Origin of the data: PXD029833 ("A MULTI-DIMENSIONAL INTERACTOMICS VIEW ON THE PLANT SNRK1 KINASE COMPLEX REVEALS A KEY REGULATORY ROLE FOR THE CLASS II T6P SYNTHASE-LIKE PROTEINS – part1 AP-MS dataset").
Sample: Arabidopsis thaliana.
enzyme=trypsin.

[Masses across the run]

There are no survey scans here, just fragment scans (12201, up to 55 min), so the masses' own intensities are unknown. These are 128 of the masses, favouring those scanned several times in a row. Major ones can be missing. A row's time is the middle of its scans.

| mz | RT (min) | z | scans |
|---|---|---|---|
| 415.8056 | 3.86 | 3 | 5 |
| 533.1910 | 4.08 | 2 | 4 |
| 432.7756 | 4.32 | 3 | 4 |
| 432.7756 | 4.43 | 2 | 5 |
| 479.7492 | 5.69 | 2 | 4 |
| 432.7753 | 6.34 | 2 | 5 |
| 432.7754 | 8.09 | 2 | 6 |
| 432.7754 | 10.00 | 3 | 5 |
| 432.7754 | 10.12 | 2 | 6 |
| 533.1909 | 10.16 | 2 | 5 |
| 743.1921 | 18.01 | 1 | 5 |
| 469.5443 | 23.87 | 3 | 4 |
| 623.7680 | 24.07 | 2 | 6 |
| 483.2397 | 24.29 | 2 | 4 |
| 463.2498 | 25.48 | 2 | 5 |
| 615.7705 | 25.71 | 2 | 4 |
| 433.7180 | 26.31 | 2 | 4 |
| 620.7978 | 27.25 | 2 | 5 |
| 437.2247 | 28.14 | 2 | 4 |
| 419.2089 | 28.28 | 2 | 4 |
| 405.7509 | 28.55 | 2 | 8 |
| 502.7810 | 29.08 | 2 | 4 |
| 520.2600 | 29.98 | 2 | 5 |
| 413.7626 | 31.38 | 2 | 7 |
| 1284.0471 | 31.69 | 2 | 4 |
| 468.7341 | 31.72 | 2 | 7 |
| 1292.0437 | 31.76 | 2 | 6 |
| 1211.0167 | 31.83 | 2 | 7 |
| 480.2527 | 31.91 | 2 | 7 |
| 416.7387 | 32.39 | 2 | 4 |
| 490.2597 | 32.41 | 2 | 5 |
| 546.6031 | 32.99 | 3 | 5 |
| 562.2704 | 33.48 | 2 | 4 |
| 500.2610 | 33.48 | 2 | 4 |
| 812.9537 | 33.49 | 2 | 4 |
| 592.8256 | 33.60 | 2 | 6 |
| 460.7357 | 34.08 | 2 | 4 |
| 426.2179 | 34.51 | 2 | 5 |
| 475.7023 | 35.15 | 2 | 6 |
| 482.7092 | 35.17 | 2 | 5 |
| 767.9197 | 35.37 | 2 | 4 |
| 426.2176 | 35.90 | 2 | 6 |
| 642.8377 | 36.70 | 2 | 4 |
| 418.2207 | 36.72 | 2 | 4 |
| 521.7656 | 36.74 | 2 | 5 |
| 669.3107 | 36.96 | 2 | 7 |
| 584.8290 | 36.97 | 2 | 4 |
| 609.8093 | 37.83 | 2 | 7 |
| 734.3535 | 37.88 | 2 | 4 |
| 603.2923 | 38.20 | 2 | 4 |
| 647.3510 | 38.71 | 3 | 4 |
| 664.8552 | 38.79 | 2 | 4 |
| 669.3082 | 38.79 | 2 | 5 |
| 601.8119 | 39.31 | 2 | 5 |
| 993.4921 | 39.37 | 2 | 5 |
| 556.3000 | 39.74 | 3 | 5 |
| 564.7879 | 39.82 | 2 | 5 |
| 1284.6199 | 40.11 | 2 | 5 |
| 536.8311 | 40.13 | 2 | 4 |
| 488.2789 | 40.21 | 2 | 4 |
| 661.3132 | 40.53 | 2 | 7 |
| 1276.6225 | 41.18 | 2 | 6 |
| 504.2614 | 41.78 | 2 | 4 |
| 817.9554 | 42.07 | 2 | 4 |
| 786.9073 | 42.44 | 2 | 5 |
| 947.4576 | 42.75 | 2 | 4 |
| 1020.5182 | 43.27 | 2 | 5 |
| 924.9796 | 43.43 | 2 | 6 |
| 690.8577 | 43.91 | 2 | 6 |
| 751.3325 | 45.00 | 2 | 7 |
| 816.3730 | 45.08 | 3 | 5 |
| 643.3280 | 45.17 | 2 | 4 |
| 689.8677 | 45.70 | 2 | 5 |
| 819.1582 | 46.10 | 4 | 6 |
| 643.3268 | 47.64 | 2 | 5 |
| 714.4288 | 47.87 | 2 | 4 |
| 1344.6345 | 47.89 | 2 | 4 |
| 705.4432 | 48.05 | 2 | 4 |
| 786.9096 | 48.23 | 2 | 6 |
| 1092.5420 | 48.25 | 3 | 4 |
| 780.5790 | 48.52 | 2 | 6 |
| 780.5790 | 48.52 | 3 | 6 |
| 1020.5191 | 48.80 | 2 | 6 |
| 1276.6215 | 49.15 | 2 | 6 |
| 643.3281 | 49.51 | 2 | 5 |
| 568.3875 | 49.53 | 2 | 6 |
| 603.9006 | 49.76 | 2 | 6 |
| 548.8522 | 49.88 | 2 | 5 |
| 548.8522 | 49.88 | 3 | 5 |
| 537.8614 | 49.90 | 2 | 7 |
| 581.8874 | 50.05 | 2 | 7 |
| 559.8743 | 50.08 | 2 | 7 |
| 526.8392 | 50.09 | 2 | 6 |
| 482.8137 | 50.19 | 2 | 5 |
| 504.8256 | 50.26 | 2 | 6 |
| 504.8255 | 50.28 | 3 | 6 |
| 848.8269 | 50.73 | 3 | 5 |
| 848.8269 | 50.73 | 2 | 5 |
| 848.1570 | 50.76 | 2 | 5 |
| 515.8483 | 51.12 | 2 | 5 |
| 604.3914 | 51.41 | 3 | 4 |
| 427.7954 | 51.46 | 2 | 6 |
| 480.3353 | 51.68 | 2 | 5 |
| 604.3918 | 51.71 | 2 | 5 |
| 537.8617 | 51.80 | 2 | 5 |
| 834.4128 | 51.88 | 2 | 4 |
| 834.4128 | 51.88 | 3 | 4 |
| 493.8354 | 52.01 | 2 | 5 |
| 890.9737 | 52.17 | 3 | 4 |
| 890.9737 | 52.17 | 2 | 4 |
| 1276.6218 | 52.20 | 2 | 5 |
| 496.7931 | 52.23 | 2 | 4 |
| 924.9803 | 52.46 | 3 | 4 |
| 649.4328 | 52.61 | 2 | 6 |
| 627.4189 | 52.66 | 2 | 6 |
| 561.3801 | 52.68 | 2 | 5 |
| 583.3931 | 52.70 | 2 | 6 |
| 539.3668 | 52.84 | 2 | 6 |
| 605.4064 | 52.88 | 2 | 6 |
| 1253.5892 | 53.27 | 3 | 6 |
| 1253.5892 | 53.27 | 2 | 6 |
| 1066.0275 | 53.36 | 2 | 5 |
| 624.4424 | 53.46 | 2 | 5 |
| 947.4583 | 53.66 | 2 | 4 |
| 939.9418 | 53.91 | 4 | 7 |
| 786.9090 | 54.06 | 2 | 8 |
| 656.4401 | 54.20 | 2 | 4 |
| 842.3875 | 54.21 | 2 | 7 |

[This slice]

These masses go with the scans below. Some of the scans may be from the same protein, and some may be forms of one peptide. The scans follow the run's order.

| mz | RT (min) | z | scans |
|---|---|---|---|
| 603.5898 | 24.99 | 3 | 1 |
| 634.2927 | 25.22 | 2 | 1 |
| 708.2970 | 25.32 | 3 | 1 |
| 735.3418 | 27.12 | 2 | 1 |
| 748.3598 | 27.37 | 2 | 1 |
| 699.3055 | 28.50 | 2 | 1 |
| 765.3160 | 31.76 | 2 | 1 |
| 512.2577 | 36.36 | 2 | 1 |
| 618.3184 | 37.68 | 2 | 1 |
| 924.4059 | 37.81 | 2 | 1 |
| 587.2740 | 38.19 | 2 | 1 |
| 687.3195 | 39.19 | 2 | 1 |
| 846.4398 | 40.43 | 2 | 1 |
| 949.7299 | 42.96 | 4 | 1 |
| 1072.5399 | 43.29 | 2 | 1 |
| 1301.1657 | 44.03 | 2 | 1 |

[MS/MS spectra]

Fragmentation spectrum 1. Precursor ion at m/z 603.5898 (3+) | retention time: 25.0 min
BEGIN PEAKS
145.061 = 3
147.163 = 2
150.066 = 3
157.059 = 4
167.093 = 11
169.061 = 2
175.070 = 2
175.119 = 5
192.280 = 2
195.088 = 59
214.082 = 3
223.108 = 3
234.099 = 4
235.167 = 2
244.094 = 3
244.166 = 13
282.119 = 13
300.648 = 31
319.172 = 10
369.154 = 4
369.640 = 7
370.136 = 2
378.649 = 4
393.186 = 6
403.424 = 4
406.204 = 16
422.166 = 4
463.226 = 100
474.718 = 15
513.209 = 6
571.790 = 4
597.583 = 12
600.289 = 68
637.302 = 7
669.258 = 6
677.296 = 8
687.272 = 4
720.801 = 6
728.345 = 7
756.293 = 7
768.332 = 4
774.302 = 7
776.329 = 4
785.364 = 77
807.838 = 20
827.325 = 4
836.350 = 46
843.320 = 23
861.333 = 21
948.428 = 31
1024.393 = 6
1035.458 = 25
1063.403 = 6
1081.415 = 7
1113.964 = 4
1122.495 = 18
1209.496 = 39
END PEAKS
Leading candidate: HGSSSGSSSSYGQHGSGSR
Probability correct: 99%
Annotated peaks: y(1) (175.12) | y(3) (319.17) | y(4) (406.20) | y(5) (463.23) | y(6) (600.29) | y(6) 2+ (300.65) | y(7) (728.35) | y(8) (785.36) | y(8) 2+ (393.19) | y(9) (948.43) | y(9) 2+ (474.72) | y(10) (1035.46) | y(11) (1122.50) | y(14) 2+ (677.30) | y(15) 2+ (720.80) | y(17) 2+ (807.84) | y(18) 2+ (836.35) | b(2) (195.09) | b(3) (282.12) | b(4) (369.15) | b(6) (513.21) | b(8) (687.27) | b(9) (774.30) | b(10) (861.33) | b(11) (1024.39) | b(12) (1081.42) | y(5)-H2O 2+ (223.11) | y(8)-NH3 (768.33) | b(8)-H2O (669.26) | b(9)-H2O (756.29) | b(9)-H2O 2+ (378.65) | b(10)-H2O (843.32) | b(10)-H2O 2+ (422.17) | b(12)-H2O (1063.40) | a(2) (167.09) | p-H2O 3+ (597.58) | internal GS (145.06) | internal SS-H2O (157.06) | internal SS (175.07)

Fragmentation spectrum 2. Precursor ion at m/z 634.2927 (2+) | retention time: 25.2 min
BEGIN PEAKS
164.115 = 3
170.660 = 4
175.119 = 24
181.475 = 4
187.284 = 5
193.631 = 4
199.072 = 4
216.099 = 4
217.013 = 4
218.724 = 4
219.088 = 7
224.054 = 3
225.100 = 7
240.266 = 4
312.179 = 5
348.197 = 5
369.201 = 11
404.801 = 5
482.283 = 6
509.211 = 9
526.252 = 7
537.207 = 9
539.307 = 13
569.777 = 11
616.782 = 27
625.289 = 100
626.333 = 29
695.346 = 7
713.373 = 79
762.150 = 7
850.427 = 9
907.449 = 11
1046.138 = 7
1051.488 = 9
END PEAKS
Leading candidate: ESGSGHSSGLGHR
Probability correct: 99%
Annotated peaks: y(1) (175.12) | y(2) (312.18) | y(3) (369.20) | y(4) (482.28) | y(5) (539.31) | y(6) (626.33) | y(7) (713.37) | y(8) (850.43) | y(9) (907.45) | y(11) (1051.49) | y(11) 2+ (526.25) | y(12) 2+ (569.78) | b(2)-H2O (199.07) | b(6)-H2O (537.21) | p-H2O 2+ (625.29) | internal HS (225.10)

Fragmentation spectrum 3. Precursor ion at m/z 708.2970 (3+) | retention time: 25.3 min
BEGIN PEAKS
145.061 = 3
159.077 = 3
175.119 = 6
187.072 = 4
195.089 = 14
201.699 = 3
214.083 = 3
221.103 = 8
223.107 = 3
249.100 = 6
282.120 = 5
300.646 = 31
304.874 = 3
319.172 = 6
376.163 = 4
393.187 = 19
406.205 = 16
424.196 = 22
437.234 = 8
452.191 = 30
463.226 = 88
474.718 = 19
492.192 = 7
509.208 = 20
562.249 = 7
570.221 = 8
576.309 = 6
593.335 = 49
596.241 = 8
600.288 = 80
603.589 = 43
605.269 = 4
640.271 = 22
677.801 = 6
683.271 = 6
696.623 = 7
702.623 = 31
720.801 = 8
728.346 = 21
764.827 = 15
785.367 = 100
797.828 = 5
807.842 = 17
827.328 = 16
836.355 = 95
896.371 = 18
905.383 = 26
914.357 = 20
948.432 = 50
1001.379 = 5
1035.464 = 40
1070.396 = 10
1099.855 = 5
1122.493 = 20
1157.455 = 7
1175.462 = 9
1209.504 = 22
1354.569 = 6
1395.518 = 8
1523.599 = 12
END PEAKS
Against scan 1, this peptide measures about 314.12 Da heavier. Recurring here: scan 1's y(8) 2+, y(9), y(9) 2+, y(10), y(11), y(15) 2+, y(17) 2+ and y(18) 2+. Moved by the same mass: that scan's b(2) to 509.21 (b(5) here), b(3) to 596.24 (b(6) here), b(4) to 683.27 (b(7) here), b(6) to 827.33 (b(9) here), b(8) to 1001.38 (b(11) here).
Leading candidate: GEQHGSSSGSSSSYGQHGSGSR
Probability correct: 99%
Annotated peaks: y(1) (175.12) | y(3) (319.17) | y(4) (406.21) | y(5) (463.23) | y(6) (600.29) | y(6) 2+ (300.65) | y(7) (728.35) | y(8) (785.37) | y(8) 2+ (393.19) | y(9) (948.43) | y(9) 2+ (474.72) | y(10) (1035.46) | y(11) (1122.49) | y(12) (1209.50) | y(12) 2+ (605.27) | y(15) 2+ (720.80) | y(17) 2+ (807.84) | y(18) 2+ (836.36) | y(19) 3+ (603.59) | b(2) (187.07) | b(4) (452.19) | b(5) (509.21) | b(6) (596.24) | b(7) (683.27) | b(9) (827.33) | b(10) (914.36) | b(11) (1001.38) | b(13) (1175.46) | b(15) (1395.52) | b(16) (1523.60) | y(4)-NH3 2+ (195.09) | y(5)-H2O 2+ (223.11) | y(13)-NH3 2+ (640.27) | y(19)-NH3 2+ (896.37) | b(5)-NH3 (492.19) | b(12)-H2O (1070.40) | b(13)-H2O (1157.46) | a(2) (159.08) | a(4) (424.20) | p-NH3 3+ (702.62) | internal GS (145.06) | internal HGS (282.12)

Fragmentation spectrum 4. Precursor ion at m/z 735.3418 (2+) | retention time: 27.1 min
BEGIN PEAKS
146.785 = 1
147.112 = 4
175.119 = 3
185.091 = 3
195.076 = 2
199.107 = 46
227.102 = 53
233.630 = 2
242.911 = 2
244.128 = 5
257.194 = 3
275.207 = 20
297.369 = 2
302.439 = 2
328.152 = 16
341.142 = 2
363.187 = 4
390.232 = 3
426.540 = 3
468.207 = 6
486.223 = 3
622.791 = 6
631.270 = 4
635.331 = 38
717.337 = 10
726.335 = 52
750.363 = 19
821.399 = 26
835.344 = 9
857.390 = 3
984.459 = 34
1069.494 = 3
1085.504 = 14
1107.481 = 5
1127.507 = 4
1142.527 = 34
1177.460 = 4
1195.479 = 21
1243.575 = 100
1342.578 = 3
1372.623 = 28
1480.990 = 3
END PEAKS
Leading candidate: PETGTYADGSTDKK
Probability correct: 99%
Annotated peaks: y(1) (147.11) | y(2) (275.21) | y(3) (390.23) | y(6) (635.33) | y(7) (750.36) | y(8) (821.40) | y(9) (984.46) | y(10) (1085.50) | y(11) (1142.53) | y(12) (1243.58) | y(13) (1372.62) | b(2) (227.10) | b(3) (328.15) | b(5) (486.22) | b(8) (835.34) | b(12) (1195.48) | y(2)-H2O (257.19) | b(5)-H2O (468.21) | b(6)-H2O (631.27) | b(12)-H2O (1177.46) | a(2) (199.11) | p-H2O 2+ (726.34) | internal DK (244.13)

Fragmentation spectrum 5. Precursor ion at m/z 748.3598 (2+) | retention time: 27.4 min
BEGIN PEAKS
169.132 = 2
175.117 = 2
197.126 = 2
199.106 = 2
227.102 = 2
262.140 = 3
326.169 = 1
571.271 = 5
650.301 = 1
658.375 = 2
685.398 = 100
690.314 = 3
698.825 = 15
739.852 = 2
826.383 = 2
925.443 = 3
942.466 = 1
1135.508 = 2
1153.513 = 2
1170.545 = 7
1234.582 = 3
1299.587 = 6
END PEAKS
Leading candidate: VPEGGNNTRPPDDK
Probability correct: 90%
Annotated peaks: y(2) (262.14) | y(5) (571.27) | y(8) (942.47) | y(11) (1170.55) | y(12) (1299.59) | y(12) 2+ (650.30) | y(13) 2+ (698.83) | b(2) (197.13) | b(3) (326.17) | b(9) (925.44) | b(12) (1234.58) | y(11)-NH3 (1153.51) | y(13)-NH3 2+ (690.31) | a(2) (169.13) | p-NH3 2+ (739.85)

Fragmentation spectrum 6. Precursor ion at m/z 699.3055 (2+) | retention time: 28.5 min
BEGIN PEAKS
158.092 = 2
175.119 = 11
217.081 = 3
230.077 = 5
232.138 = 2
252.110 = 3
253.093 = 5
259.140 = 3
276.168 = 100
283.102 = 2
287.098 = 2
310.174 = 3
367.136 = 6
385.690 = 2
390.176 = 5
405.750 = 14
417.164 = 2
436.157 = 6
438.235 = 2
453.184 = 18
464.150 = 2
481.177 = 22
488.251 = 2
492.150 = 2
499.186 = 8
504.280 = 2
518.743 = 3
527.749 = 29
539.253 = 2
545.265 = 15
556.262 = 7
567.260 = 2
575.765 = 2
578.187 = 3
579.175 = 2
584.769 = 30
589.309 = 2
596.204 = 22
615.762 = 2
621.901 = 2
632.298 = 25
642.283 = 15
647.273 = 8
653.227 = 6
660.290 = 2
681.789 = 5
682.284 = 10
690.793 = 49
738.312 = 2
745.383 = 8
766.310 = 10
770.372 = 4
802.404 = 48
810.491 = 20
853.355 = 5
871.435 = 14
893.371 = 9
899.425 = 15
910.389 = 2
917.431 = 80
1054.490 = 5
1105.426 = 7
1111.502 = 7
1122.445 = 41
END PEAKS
Leading candidate: NDGGHN[+0.9840]GISGPDTR
Probability correct: 99%
Annotated peaks: y(1) (175.12) | y(2) (276.17) | y(5) (545.27) | y(6) (632.30) | y(7) (745.38) | y(8) (802.40) | y(9) (917.43) | y(10) (1054.49) | y(10) 2+ (527.75) | y(11) (1111.50) | y(11) 2+ (556.26) | y(12) 2+ (584.77) | y(13) 2+ (642.28) | b(2) (230.08) | b(3) (287.10) | b(5) (481.18) | b(6) (596.20) | b(7) (653.23) | b(8) (766.31) | b(12) (1122.45) | y(1)-NH3 (158.09) | y(2)-NH3 (259.14) | y(9)-H2O (899.43) | y(10)-H2O 2+ (518.74) | y(12)-H2O 2+ (575.77) | b(5)-NH3 (464.15) | b(6)-NH3 (579.18) | b(12)-NH3 (1105.43) | a(5) (453.18) | a(8) (738.31) | p-NH3 2+ (690.79) | internal DT (217.08) | internal GGH (252.11) | internal HN[+0.9840] (253.09) | internal DGGH (367.14)

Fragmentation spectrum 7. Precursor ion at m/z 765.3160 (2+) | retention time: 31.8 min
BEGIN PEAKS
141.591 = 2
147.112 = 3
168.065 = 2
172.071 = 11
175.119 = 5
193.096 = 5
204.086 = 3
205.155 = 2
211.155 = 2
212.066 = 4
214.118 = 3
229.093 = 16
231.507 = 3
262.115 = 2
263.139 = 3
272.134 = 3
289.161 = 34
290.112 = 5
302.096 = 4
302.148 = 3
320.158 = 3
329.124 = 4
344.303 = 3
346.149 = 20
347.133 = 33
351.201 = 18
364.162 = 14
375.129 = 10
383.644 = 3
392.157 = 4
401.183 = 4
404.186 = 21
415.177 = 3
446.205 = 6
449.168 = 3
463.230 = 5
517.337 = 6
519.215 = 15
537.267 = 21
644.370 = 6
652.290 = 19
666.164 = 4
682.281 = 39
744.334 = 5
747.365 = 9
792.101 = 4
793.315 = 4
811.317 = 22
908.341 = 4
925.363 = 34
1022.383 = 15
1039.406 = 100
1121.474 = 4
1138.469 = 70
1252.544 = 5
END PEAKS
Leading candidate: GNGYVNNEYDDGGR
Probability correct: 99%
Annotated peaks: y(1) (175.12) | y(3) (289.16) | y(4) (404.19) | y(5) (519.22) | y(6) (682.28) | y(7) (811.32) | y(8) (925.36) | y(9) (1039.41) | y(10) (1138.47) | b(2) (172.07) | b(3) (229.09) | b(4) (392.16) | y(3)-NH3 (272.13) | y(7)-H2O (793.32) | y(8)-NH3 (908.34) | y(9)-NH3 (1022.38) | b(3)-NH3 (212.07) | b(4)-NH3 (375.13) | a(4) (364.16) | internal VN (214.12) | internal YV (263.14) | internal GYV (320.16)

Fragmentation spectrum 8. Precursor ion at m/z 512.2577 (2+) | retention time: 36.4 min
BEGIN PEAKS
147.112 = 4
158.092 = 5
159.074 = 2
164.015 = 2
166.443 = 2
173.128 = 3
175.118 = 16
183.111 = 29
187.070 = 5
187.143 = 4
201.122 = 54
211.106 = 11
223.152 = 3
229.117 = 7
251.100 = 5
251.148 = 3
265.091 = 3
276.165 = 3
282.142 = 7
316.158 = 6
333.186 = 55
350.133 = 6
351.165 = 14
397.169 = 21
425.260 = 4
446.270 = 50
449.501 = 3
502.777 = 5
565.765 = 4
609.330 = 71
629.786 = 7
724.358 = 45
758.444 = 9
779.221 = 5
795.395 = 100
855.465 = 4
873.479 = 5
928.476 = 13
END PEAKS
Leading candidate: EVADYLGTR
Probability correct: 99%
Annotated peaks: y(1) (175.12) | y(2) (276.17) | y(3) (333.19) | y(4) (446.27) | y(5) (609.33) | y(6) (724.36) | y(7) (795.40) | b(2) (229.12) | y(1)-NH3 (158.09) | y(3)-NH3 (316.16) | b(2)-H2O (211.11) | b(3)-H2O (282.14) | b(4)-H2O (397.17) | a(2) (201.12) | internal GT (159.07) | internal AD (187.07) | internal ADY (350.13)

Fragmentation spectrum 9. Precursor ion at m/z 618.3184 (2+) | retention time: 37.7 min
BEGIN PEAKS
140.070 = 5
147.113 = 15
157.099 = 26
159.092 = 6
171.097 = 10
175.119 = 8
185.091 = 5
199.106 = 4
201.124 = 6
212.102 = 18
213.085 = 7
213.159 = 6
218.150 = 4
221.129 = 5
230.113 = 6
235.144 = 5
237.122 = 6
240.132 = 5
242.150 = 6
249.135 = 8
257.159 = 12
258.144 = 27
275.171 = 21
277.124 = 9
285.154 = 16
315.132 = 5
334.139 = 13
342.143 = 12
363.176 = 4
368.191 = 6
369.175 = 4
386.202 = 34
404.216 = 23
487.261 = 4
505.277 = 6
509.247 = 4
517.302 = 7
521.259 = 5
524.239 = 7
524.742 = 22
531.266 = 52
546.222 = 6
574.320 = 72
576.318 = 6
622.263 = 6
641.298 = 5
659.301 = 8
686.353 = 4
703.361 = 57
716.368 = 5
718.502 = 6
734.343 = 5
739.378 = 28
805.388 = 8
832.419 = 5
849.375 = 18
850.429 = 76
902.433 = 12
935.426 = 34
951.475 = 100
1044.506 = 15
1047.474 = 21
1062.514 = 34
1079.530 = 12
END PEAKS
Leading candidate: GVQTFEGLEQK
Probability correct: 99%
Annotated peaks: y(1) (147.11) | y(2) (275.17) | y(3) (404.22) | y(4) (517.30) | y(5) (574.32) | y(6) (703.36) | y(7) (850.43) | y(8) (951.48) | y(9) (1079.53) | b(2) (157.10) | b(3) (285.15) | b(4) (386.20) | b(8) (832.42) | y(2)-NH3 (258.14) | y(9)-NH3 (1062.51) | y(9)-H2O 2+ (531.27) | b(4)-H2O (368.19) | b(4)-NH3 (369.18) | a(3) (257.16) | internal QT-H2O (212.10) | internal QT (230.11) | internal FEG (334.14)

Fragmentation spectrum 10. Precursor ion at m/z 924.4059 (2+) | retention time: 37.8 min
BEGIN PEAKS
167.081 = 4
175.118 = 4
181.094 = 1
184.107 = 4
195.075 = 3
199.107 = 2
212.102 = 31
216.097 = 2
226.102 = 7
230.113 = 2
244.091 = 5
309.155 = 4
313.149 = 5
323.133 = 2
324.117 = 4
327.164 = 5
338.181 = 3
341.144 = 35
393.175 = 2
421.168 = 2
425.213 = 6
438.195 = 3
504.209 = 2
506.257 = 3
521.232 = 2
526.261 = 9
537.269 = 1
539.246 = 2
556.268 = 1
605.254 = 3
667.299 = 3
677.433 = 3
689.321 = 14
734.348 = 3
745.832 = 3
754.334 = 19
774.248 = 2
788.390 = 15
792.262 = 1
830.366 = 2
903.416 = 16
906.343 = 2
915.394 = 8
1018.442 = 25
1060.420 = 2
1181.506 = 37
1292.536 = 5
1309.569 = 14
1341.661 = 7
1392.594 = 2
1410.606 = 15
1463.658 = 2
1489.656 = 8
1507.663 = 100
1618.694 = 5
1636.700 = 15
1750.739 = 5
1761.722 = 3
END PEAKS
Leading candidate: PNEPTQYDDVYTSYR
Probability correct: 99%
Annotated peaks: y(1) (175.12) | y(2) (338.18) | y(3) (425.21) | y(4) (526.26) | y(5) (689.32) | y(6) (788.39) | y(7) (903.42) | y(8) (1018.44) | y(9) (1181.51) | y(10) (1309.57) | y(11) (1410.61) | y(12) (1507.66) | y(12) 2+ (754.33) | y(13) (1636.70) | y(14) (1750.74) | b(2) (212.10) | b(3) (341.14) | b(4) (438.20) | b(5) (539.25) | b(6) (667.30) | b(7) (830.37) | b(9) (1060.42) | y(10)-NH3 (1292.54) | y(11)-H2O (1392.59) | y(12)-H2O (1489.66) | y(13)-H2O (1618.69) | b(2)-NH3 (195.08) | b(3)-H2O (323.13) | b(3)-NH3 (324.12) | b(4)-NH3 (421.17) | b(5)-H2O (521.23) | a(2) (184.11) | a(3) (313.15) | p-H2O 2+ (915.39) | internal PT (199.11) | internal NE-CO (216.10) | internal TQ (230.11) | internal NE (244.09) | internal PTQ-H2O (309.16) | internal PTQ (327.16) | internal TQY (393.18) | internal PTQYD (605.25)

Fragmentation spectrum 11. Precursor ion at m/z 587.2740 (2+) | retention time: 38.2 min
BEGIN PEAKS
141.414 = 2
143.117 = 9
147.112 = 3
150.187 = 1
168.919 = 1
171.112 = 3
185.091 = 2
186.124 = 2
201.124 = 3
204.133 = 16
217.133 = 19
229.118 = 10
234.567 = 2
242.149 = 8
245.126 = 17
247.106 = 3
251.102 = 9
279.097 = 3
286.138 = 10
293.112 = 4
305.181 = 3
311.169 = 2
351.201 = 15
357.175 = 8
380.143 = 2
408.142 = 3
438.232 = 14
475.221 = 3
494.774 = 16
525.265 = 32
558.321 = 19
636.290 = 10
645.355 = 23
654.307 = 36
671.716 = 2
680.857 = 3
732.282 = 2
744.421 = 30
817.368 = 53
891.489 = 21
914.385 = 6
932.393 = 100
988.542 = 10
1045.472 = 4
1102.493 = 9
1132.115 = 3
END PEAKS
Leading candidate: AGLDYESSFGK
Probability correct: 99%
Annotated peaks: y(1) (147.11) | y(2) (204.13) | y(3) (351.20) | y(4) (438.23) | y(5) (525.27) | y(6) (654.31) | y(7) (817.37) | y(8) (932.39) | y(9) (1045.47) | y(10) (1102.49) | b(3) (242.15) | b(4) (357.18) | y(2)-H2O (186.12) | y(6)-H2O (636.29) | y(8)-H2O (914.39) | internal GL-CO (143.12) | internal GL (171.11) | internal LD-CO (201.12) | internal LD (229.12) | internal DY-CO (251.10) | internal DY (279.10) | internal GLD (286.14) | internal YE (293.11) | internal YES (380.14)
Probably mixed in: VSPFVSPGVASK, charge 2, m/z 587.83; its peaks: y(3) (305.18) | y(6) (558.32) | y(7) (645.36) | y(8) (744.42) | y(9) (891.49) | y(10) (988.54)

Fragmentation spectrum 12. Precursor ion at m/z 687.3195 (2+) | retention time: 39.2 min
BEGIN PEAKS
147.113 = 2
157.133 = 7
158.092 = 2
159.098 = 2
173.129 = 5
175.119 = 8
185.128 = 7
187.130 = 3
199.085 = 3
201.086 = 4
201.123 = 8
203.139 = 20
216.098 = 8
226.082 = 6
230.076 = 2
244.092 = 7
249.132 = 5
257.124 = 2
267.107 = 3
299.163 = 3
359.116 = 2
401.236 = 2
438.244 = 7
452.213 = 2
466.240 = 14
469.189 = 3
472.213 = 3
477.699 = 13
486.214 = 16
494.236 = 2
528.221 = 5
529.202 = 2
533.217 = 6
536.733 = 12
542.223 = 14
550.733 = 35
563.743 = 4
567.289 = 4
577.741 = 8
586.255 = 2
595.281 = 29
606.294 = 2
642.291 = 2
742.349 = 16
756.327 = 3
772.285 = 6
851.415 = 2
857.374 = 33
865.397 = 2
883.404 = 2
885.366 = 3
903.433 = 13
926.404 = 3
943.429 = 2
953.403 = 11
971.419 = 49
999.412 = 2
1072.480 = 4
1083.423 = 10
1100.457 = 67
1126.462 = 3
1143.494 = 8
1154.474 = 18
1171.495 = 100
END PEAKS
Leading candidate: TNLHEFDNEALA
Probability correct: 99%
Annotated peaks: y(2) (203.14) | b(2) (216.10) | b(4) (466.24) | b(5) (595.28) | b(6) (742.35) | b(7) (857.37) | b(8) (971.42) | b(8) 2+ (486.21) | b(9) (1100.46) | b(9) 2+ (550.73) | b(10) (1171.50) | b(10) 2+ (586.26) | y(2)-H2O (185.13) | b(8)-H2O (953.40) | b(8)-NH3 2+ (477.70) | b(9)-NH3 (1083.42) | b(9)-NH3 2+ (542.22) | b(10)-NH3 (1154.47) | b(10)-NH3 2+ (577.74) | a(4) (438.24) | a(5) (567.29) | a(8) (943.43) | internal EA (201.09) | internal NE-H2O (226.08) | internal DN (230.08) | internal NE (244.09) | internal HE (267.11) | internal DNE (359.12) | internal NLHE (494.24) | internal HEFD (529.20)

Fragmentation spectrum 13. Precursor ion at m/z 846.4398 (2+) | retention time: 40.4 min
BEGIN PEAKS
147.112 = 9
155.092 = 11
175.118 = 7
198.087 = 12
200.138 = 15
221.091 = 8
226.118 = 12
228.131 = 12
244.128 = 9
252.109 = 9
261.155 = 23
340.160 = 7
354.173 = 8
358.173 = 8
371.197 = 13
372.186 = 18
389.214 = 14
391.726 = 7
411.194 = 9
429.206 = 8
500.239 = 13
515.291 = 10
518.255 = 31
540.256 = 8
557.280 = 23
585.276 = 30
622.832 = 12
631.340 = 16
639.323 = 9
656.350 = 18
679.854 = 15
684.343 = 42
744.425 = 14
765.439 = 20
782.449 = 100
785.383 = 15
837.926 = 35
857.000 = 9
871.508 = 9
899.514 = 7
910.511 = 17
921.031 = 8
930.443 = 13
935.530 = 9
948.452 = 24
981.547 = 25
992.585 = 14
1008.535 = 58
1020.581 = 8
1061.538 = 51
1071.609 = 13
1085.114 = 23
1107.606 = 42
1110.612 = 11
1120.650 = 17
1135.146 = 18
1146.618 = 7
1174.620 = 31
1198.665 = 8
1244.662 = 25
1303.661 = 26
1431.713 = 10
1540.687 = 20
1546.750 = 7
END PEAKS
Leading candidate: YGLNHVTYLIEQNK
Probability correct: 99%
Annotated peaks: y(1) (147.11) | y(2) (261.16) | y(3) (389.21) | y(4) (518.26) | y(5) (631.34) | y(6) (744.43) | y(8) (1008.54) | y(9) (1107.61) | y(10) (1244.66) | y(10) 2+ (622.83) | y(11) 2+ (679.85) | b(2) (221.09) | b(5) (585.28) | b(6) (684.34) | b(7) (785.38) | b(8) (948.45) | b(9) (1061.54) | b(10) (1174.62) | b(11) (1303.66) | b(12) (1431.71) | y(2)-NH3 (244.13) | y(3)-NH3 (372.19) | y(4)-H2O (500.24) | b(8)-H2O (930.44) | a(5) (557.28) | a(6) (656.35) | p-NH3 2+ (837.93) | internal LN-CO (200.14) | internal LN (228.13) | internal NH (252.11)

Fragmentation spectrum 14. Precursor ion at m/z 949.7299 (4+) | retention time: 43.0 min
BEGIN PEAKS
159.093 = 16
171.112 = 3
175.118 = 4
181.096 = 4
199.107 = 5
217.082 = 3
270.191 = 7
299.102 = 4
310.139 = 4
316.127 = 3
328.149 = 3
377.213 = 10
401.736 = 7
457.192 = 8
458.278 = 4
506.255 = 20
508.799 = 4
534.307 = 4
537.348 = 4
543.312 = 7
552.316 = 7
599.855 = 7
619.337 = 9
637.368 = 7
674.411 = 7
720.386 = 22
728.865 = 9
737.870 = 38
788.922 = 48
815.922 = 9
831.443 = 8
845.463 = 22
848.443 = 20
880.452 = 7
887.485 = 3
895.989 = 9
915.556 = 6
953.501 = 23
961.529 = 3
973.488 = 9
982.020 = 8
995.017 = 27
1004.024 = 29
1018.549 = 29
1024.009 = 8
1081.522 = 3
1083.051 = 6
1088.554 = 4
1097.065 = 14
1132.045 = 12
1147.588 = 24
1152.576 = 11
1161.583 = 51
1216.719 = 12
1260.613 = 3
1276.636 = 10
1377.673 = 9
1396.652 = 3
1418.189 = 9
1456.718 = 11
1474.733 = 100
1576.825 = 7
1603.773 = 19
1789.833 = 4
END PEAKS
Leading candidate: RIPGLHQITSIGSTDITDTWEPTEEGLQTIETTR
Probability correct: 99%
Annotated peaks: y(1) (175.12) | y(3) (377.21) | y(4) (506.26) | y(5) (619.34) | y(6) (720.39) | y(7) (848.44) | y(8) (961.53) | y(9) (1018.55) | y(10) (1147.59) | y(11) (1276.64) | y(12) (1377.67) | y(13) (1474.73) | y(13) 2+ (737.87) | y(14) (1603.77) | b(2) (270.19) | b(5) (537.35) | b(6) (674.41) | b(7) 2+ (401.74) | b(8) (915.56) | b(8) 2+ (458.28) | b(9) 2+ (508.80) | b(10) 2+ (552.32) | b(11) (1216.72) | b(12) 2+ (637.37) | b(15) (1576.83) | b(15) 2+ (788.92) | b(16) 2+ (845.46) | b(17) 2+ (895.99) | b(18) 2+ (953.50) | b(19) 2+ (1004.02) | b(20) 2+ (1097.07) | b(21) 2+ (1161.58) | b(26) 2+ (1418.19) | y(13)-H2O (1456.72) | y(13)-H2O 2+ (728.87) | b(10)-H2O 2+ (543.31) | b(11)-H2O 2+ (599.86) | b(19)-H2O 2+ (995.02) | b(20)-NH3 2+ (1088.55) | b(21)-H2O 2+ (1152.58) | internal GL (171.11) | internal PT-H2O (181.10) | internal PT (199.11) | internal TD (217.08) | internal EPT-H2O (310.14) | internal WE (316.13) | internal EPT (328.15) | internal EPTE (457.19) | immonium W (159.09)

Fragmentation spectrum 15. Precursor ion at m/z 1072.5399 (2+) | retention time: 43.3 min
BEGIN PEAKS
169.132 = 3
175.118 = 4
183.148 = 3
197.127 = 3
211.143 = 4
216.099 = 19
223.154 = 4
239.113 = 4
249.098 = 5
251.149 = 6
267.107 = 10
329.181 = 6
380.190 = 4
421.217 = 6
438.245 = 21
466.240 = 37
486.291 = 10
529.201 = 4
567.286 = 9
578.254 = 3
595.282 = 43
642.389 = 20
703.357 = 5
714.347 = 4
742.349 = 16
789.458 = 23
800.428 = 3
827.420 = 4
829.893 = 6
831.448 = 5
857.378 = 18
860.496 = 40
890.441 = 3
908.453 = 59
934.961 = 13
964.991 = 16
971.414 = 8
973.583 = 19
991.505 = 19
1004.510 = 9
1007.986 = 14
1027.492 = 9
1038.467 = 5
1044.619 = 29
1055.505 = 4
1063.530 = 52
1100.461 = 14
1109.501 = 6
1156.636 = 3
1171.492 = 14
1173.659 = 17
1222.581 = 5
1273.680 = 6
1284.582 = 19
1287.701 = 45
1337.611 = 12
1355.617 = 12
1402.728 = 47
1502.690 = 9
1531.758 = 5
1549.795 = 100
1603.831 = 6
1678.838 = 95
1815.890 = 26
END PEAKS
Compared with scan 12, the neutral mass is about 770.44 Da heavier. The peaks in common include that scan's b(2), b(4), b(5), b(6), b(7), b(8), b(9) and b(10). Moved by the same mass: scan 12's y(2) to 973.58 (y(9) here).
Leading candidate: TNLHEFDNEALAFRPILGS
Probability correct: 99%
Annotated peaks: y(5) (486.29) | y(6) (642.39) | y(7) (789.46) | y(8) (860.50) | y(9) (973.58) | y(10) (1044.62) | y(11) (1173.66) | y(12) (1287.70) | y(13) (1402.73) | y(14) (1549.80) | y(15) (1678.84) | y(16) (1815.89) | y(16) 2+ (908.45) | y(17) 2+ (964.99) | b(2) (216.10) | b(3) (329.18) | b(4) (466.24) | b(5) (595.28) | b(6) (742.35) | b(7) (857.38) | b(8) (971.41) | b(9) (1100.46) | b(10) (1171.49) | b(11) (1284.58) | b(12) (1355.62) | b(13) (1502.69) | b(14) 2+ (829.89) | b(16) 2+ (934.96) | b(17) 2+ (991.51) | y(11)-NH3 (1156.64) | b(5)-NH3 (578.25) | b(12)-H2O (1337.61) | a(4) (438.25) | a(5) (567.29) | p-H2O 2+ (1063.53) | internal PI-CO (183.15) | internal PI (211.14) | internal LH-CO (223.15) | internal HE-CO (239.11) | internal HE-H2O (249.10) | internal LH (251.15) | internal HE (267.11) | internal LHE (380.19) | internal HEFD (529.20)

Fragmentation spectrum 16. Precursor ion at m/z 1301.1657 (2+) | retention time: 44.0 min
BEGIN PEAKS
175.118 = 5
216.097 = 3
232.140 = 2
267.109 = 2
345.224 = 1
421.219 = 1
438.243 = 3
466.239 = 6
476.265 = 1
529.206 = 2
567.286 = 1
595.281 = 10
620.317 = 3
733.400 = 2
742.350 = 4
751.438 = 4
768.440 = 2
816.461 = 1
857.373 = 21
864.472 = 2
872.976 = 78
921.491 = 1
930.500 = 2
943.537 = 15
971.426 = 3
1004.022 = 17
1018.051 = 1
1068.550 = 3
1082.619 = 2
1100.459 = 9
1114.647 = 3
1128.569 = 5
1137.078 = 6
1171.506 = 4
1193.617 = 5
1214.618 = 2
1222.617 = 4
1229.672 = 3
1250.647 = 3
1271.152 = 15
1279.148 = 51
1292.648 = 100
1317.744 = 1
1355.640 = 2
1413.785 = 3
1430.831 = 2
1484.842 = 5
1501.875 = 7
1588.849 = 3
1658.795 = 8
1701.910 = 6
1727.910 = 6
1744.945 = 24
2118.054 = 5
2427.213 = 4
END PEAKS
Relative to scan 15, this peptide measures about 457.25 Da heavier. Recurring here: that scan's b(4), b(5), b(6), b(7), b(8), b(9), b(10) and b(12). Moved by the same mass: scan 15's y(5) to 943.54 (y(9) here), y(8) to 1317.74 (y(12) here), y(9) to 1430.83 (y(13) here), y(10) to 1501.88 (y(14) here), y(12) to 1744.95 (y(16) here).
Leading candidate: TNLHEFDNEALAFRPILGSMLGR
Probability correct: 99%
Annotated peaks: y(1) (175.12) | y(2) (232.14) | y(3) (345.22) | y(4) (476.27) | y(6) (620.32) | y(7) (733.40) | y(9) (943.54) | y(12) (1317.74) | y(13) (1430.83) | y(14) (1501.88) | y(14) 2+ (751.44) | y(16) (1744.95) | y(16) 2+ (872.98) | y(17) 2+ (930.50) | y(18) 2+ (1004.02) | y(19) 2+ (1068.55) | y(20) 2+ (1137.08) | y(21) 2+ (1193.62) | y(22) 2+ (1250.65) | b(2) (216.10) | b(4) (466.24) | b(5) (595.28) | b(6) (742.35) | b(7) (857.37) | b(8) (971.43) | b(9) (1100.46) | b(10) (1171.51) | b(12) (1355.64) | b(14) (1658.80) | b(22) (2427.21) | y(10)-NH3 (1082.62) | y(11)-NH3 (1229.67) | y(13)-NH3 (1413.79) | y(14)-NH3 (1484.84) | y(16)-NH3 (1727.91) | y(16)-NH3 2+ (864.47) | y(17)-H2O 2+ (921.49) | y(19)-H2O (2118.05) | y(20)-NH3 2+ (1128.57) | a(4) (438.24) | a(5) (567.29) | p-NH3 2+ (1292.65) | internal HE (267.11) | internal HEFD (529.21)

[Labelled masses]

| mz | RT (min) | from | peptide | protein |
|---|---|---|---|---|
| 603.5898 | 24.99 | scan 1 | HGSSSGSSSSYGQHGSGSR | HRNR of Homo sapiens, a contaminant |
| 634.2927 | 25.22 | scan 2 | ESGSGHSSGLGHR | HRNR of Homo sapiens, a contaminant |
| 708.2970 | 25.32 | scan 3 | GEQHGSSSGSSSSYGQHGSGSR | HRNR of Homo sapiens, a contaminant |
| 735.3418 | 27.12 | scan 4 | PETGTYADGSTDKK | SWAP1 |
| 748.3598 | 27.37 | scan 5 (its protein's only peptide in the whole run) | VPEGGNNTRPPDDK | Methyltransferase-like protein 1 (A0A5S9XQV3) (rests on one peptide) |
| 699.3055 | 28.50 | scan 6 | NDGGHN[+0.9840]GISGPDTR | RRM domain-containing protein (A0A654EBF5) |
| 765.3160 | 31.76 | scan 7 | GNGYVNNEYDDGGR | hypothetical protein (A0A7G2DUN1) |
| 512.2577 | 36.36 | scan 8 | EVADYLGTR | ASN3 (or a close relative) |
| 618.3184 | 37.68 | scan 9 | GVQTFEGLEQK | hypothetical protein (A0A7G2FG86) |
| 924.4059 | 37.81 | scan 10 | PNEPTQYDDVYTSYR | SWAP1 |
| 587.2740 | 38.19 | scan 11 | AGLDYESSFGK | At1g07360 (or a close relative) |
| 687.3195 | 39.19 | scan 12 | TNLHEFDNEALA | SWAP1 |
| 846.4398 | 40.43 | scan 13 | YGLNHVTYLIEQNK | RPL7AA (or a close relative) |
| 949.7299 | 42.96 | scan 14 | RIPGLHQITSIGSTDITDTWEPTEEGLQTIETTR | hypothetical protein (A0A7G2DUN1) |
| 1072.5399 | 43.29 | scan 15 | TNLHEFDNEALAFRPILGS | SWAP1 |
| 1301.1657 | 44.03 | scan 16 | TNLHEFDNEALAFRPILGSMLGR | SWAP1 |

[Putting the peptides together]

- Scans 1, 2 and 3: 3 peptides of Hornerin (HRNR, Q86YZ3, Homo sapiens), a common contaminant. These scans cover residues 973-991, 1041-1053 and 1910-1931 of its 2850 residues.
- Scans 4, 10, 12, 15 and 16: 5 peptides of SUPPRESSOR-OF-WHITE-APRICOT/SURP RNA-binding domain containing protein 1 (SWAP1, O49570). These scans cover residues 342-364, 591-604 and 618-632 of its 650 residues.
- Scans 7 and 14: 2 peptides of hypothetical protein (AT9943_LOCUS1748, A0A7G2DUN1). These scans cover residues 18-51 and 137-150 of its 787 residues.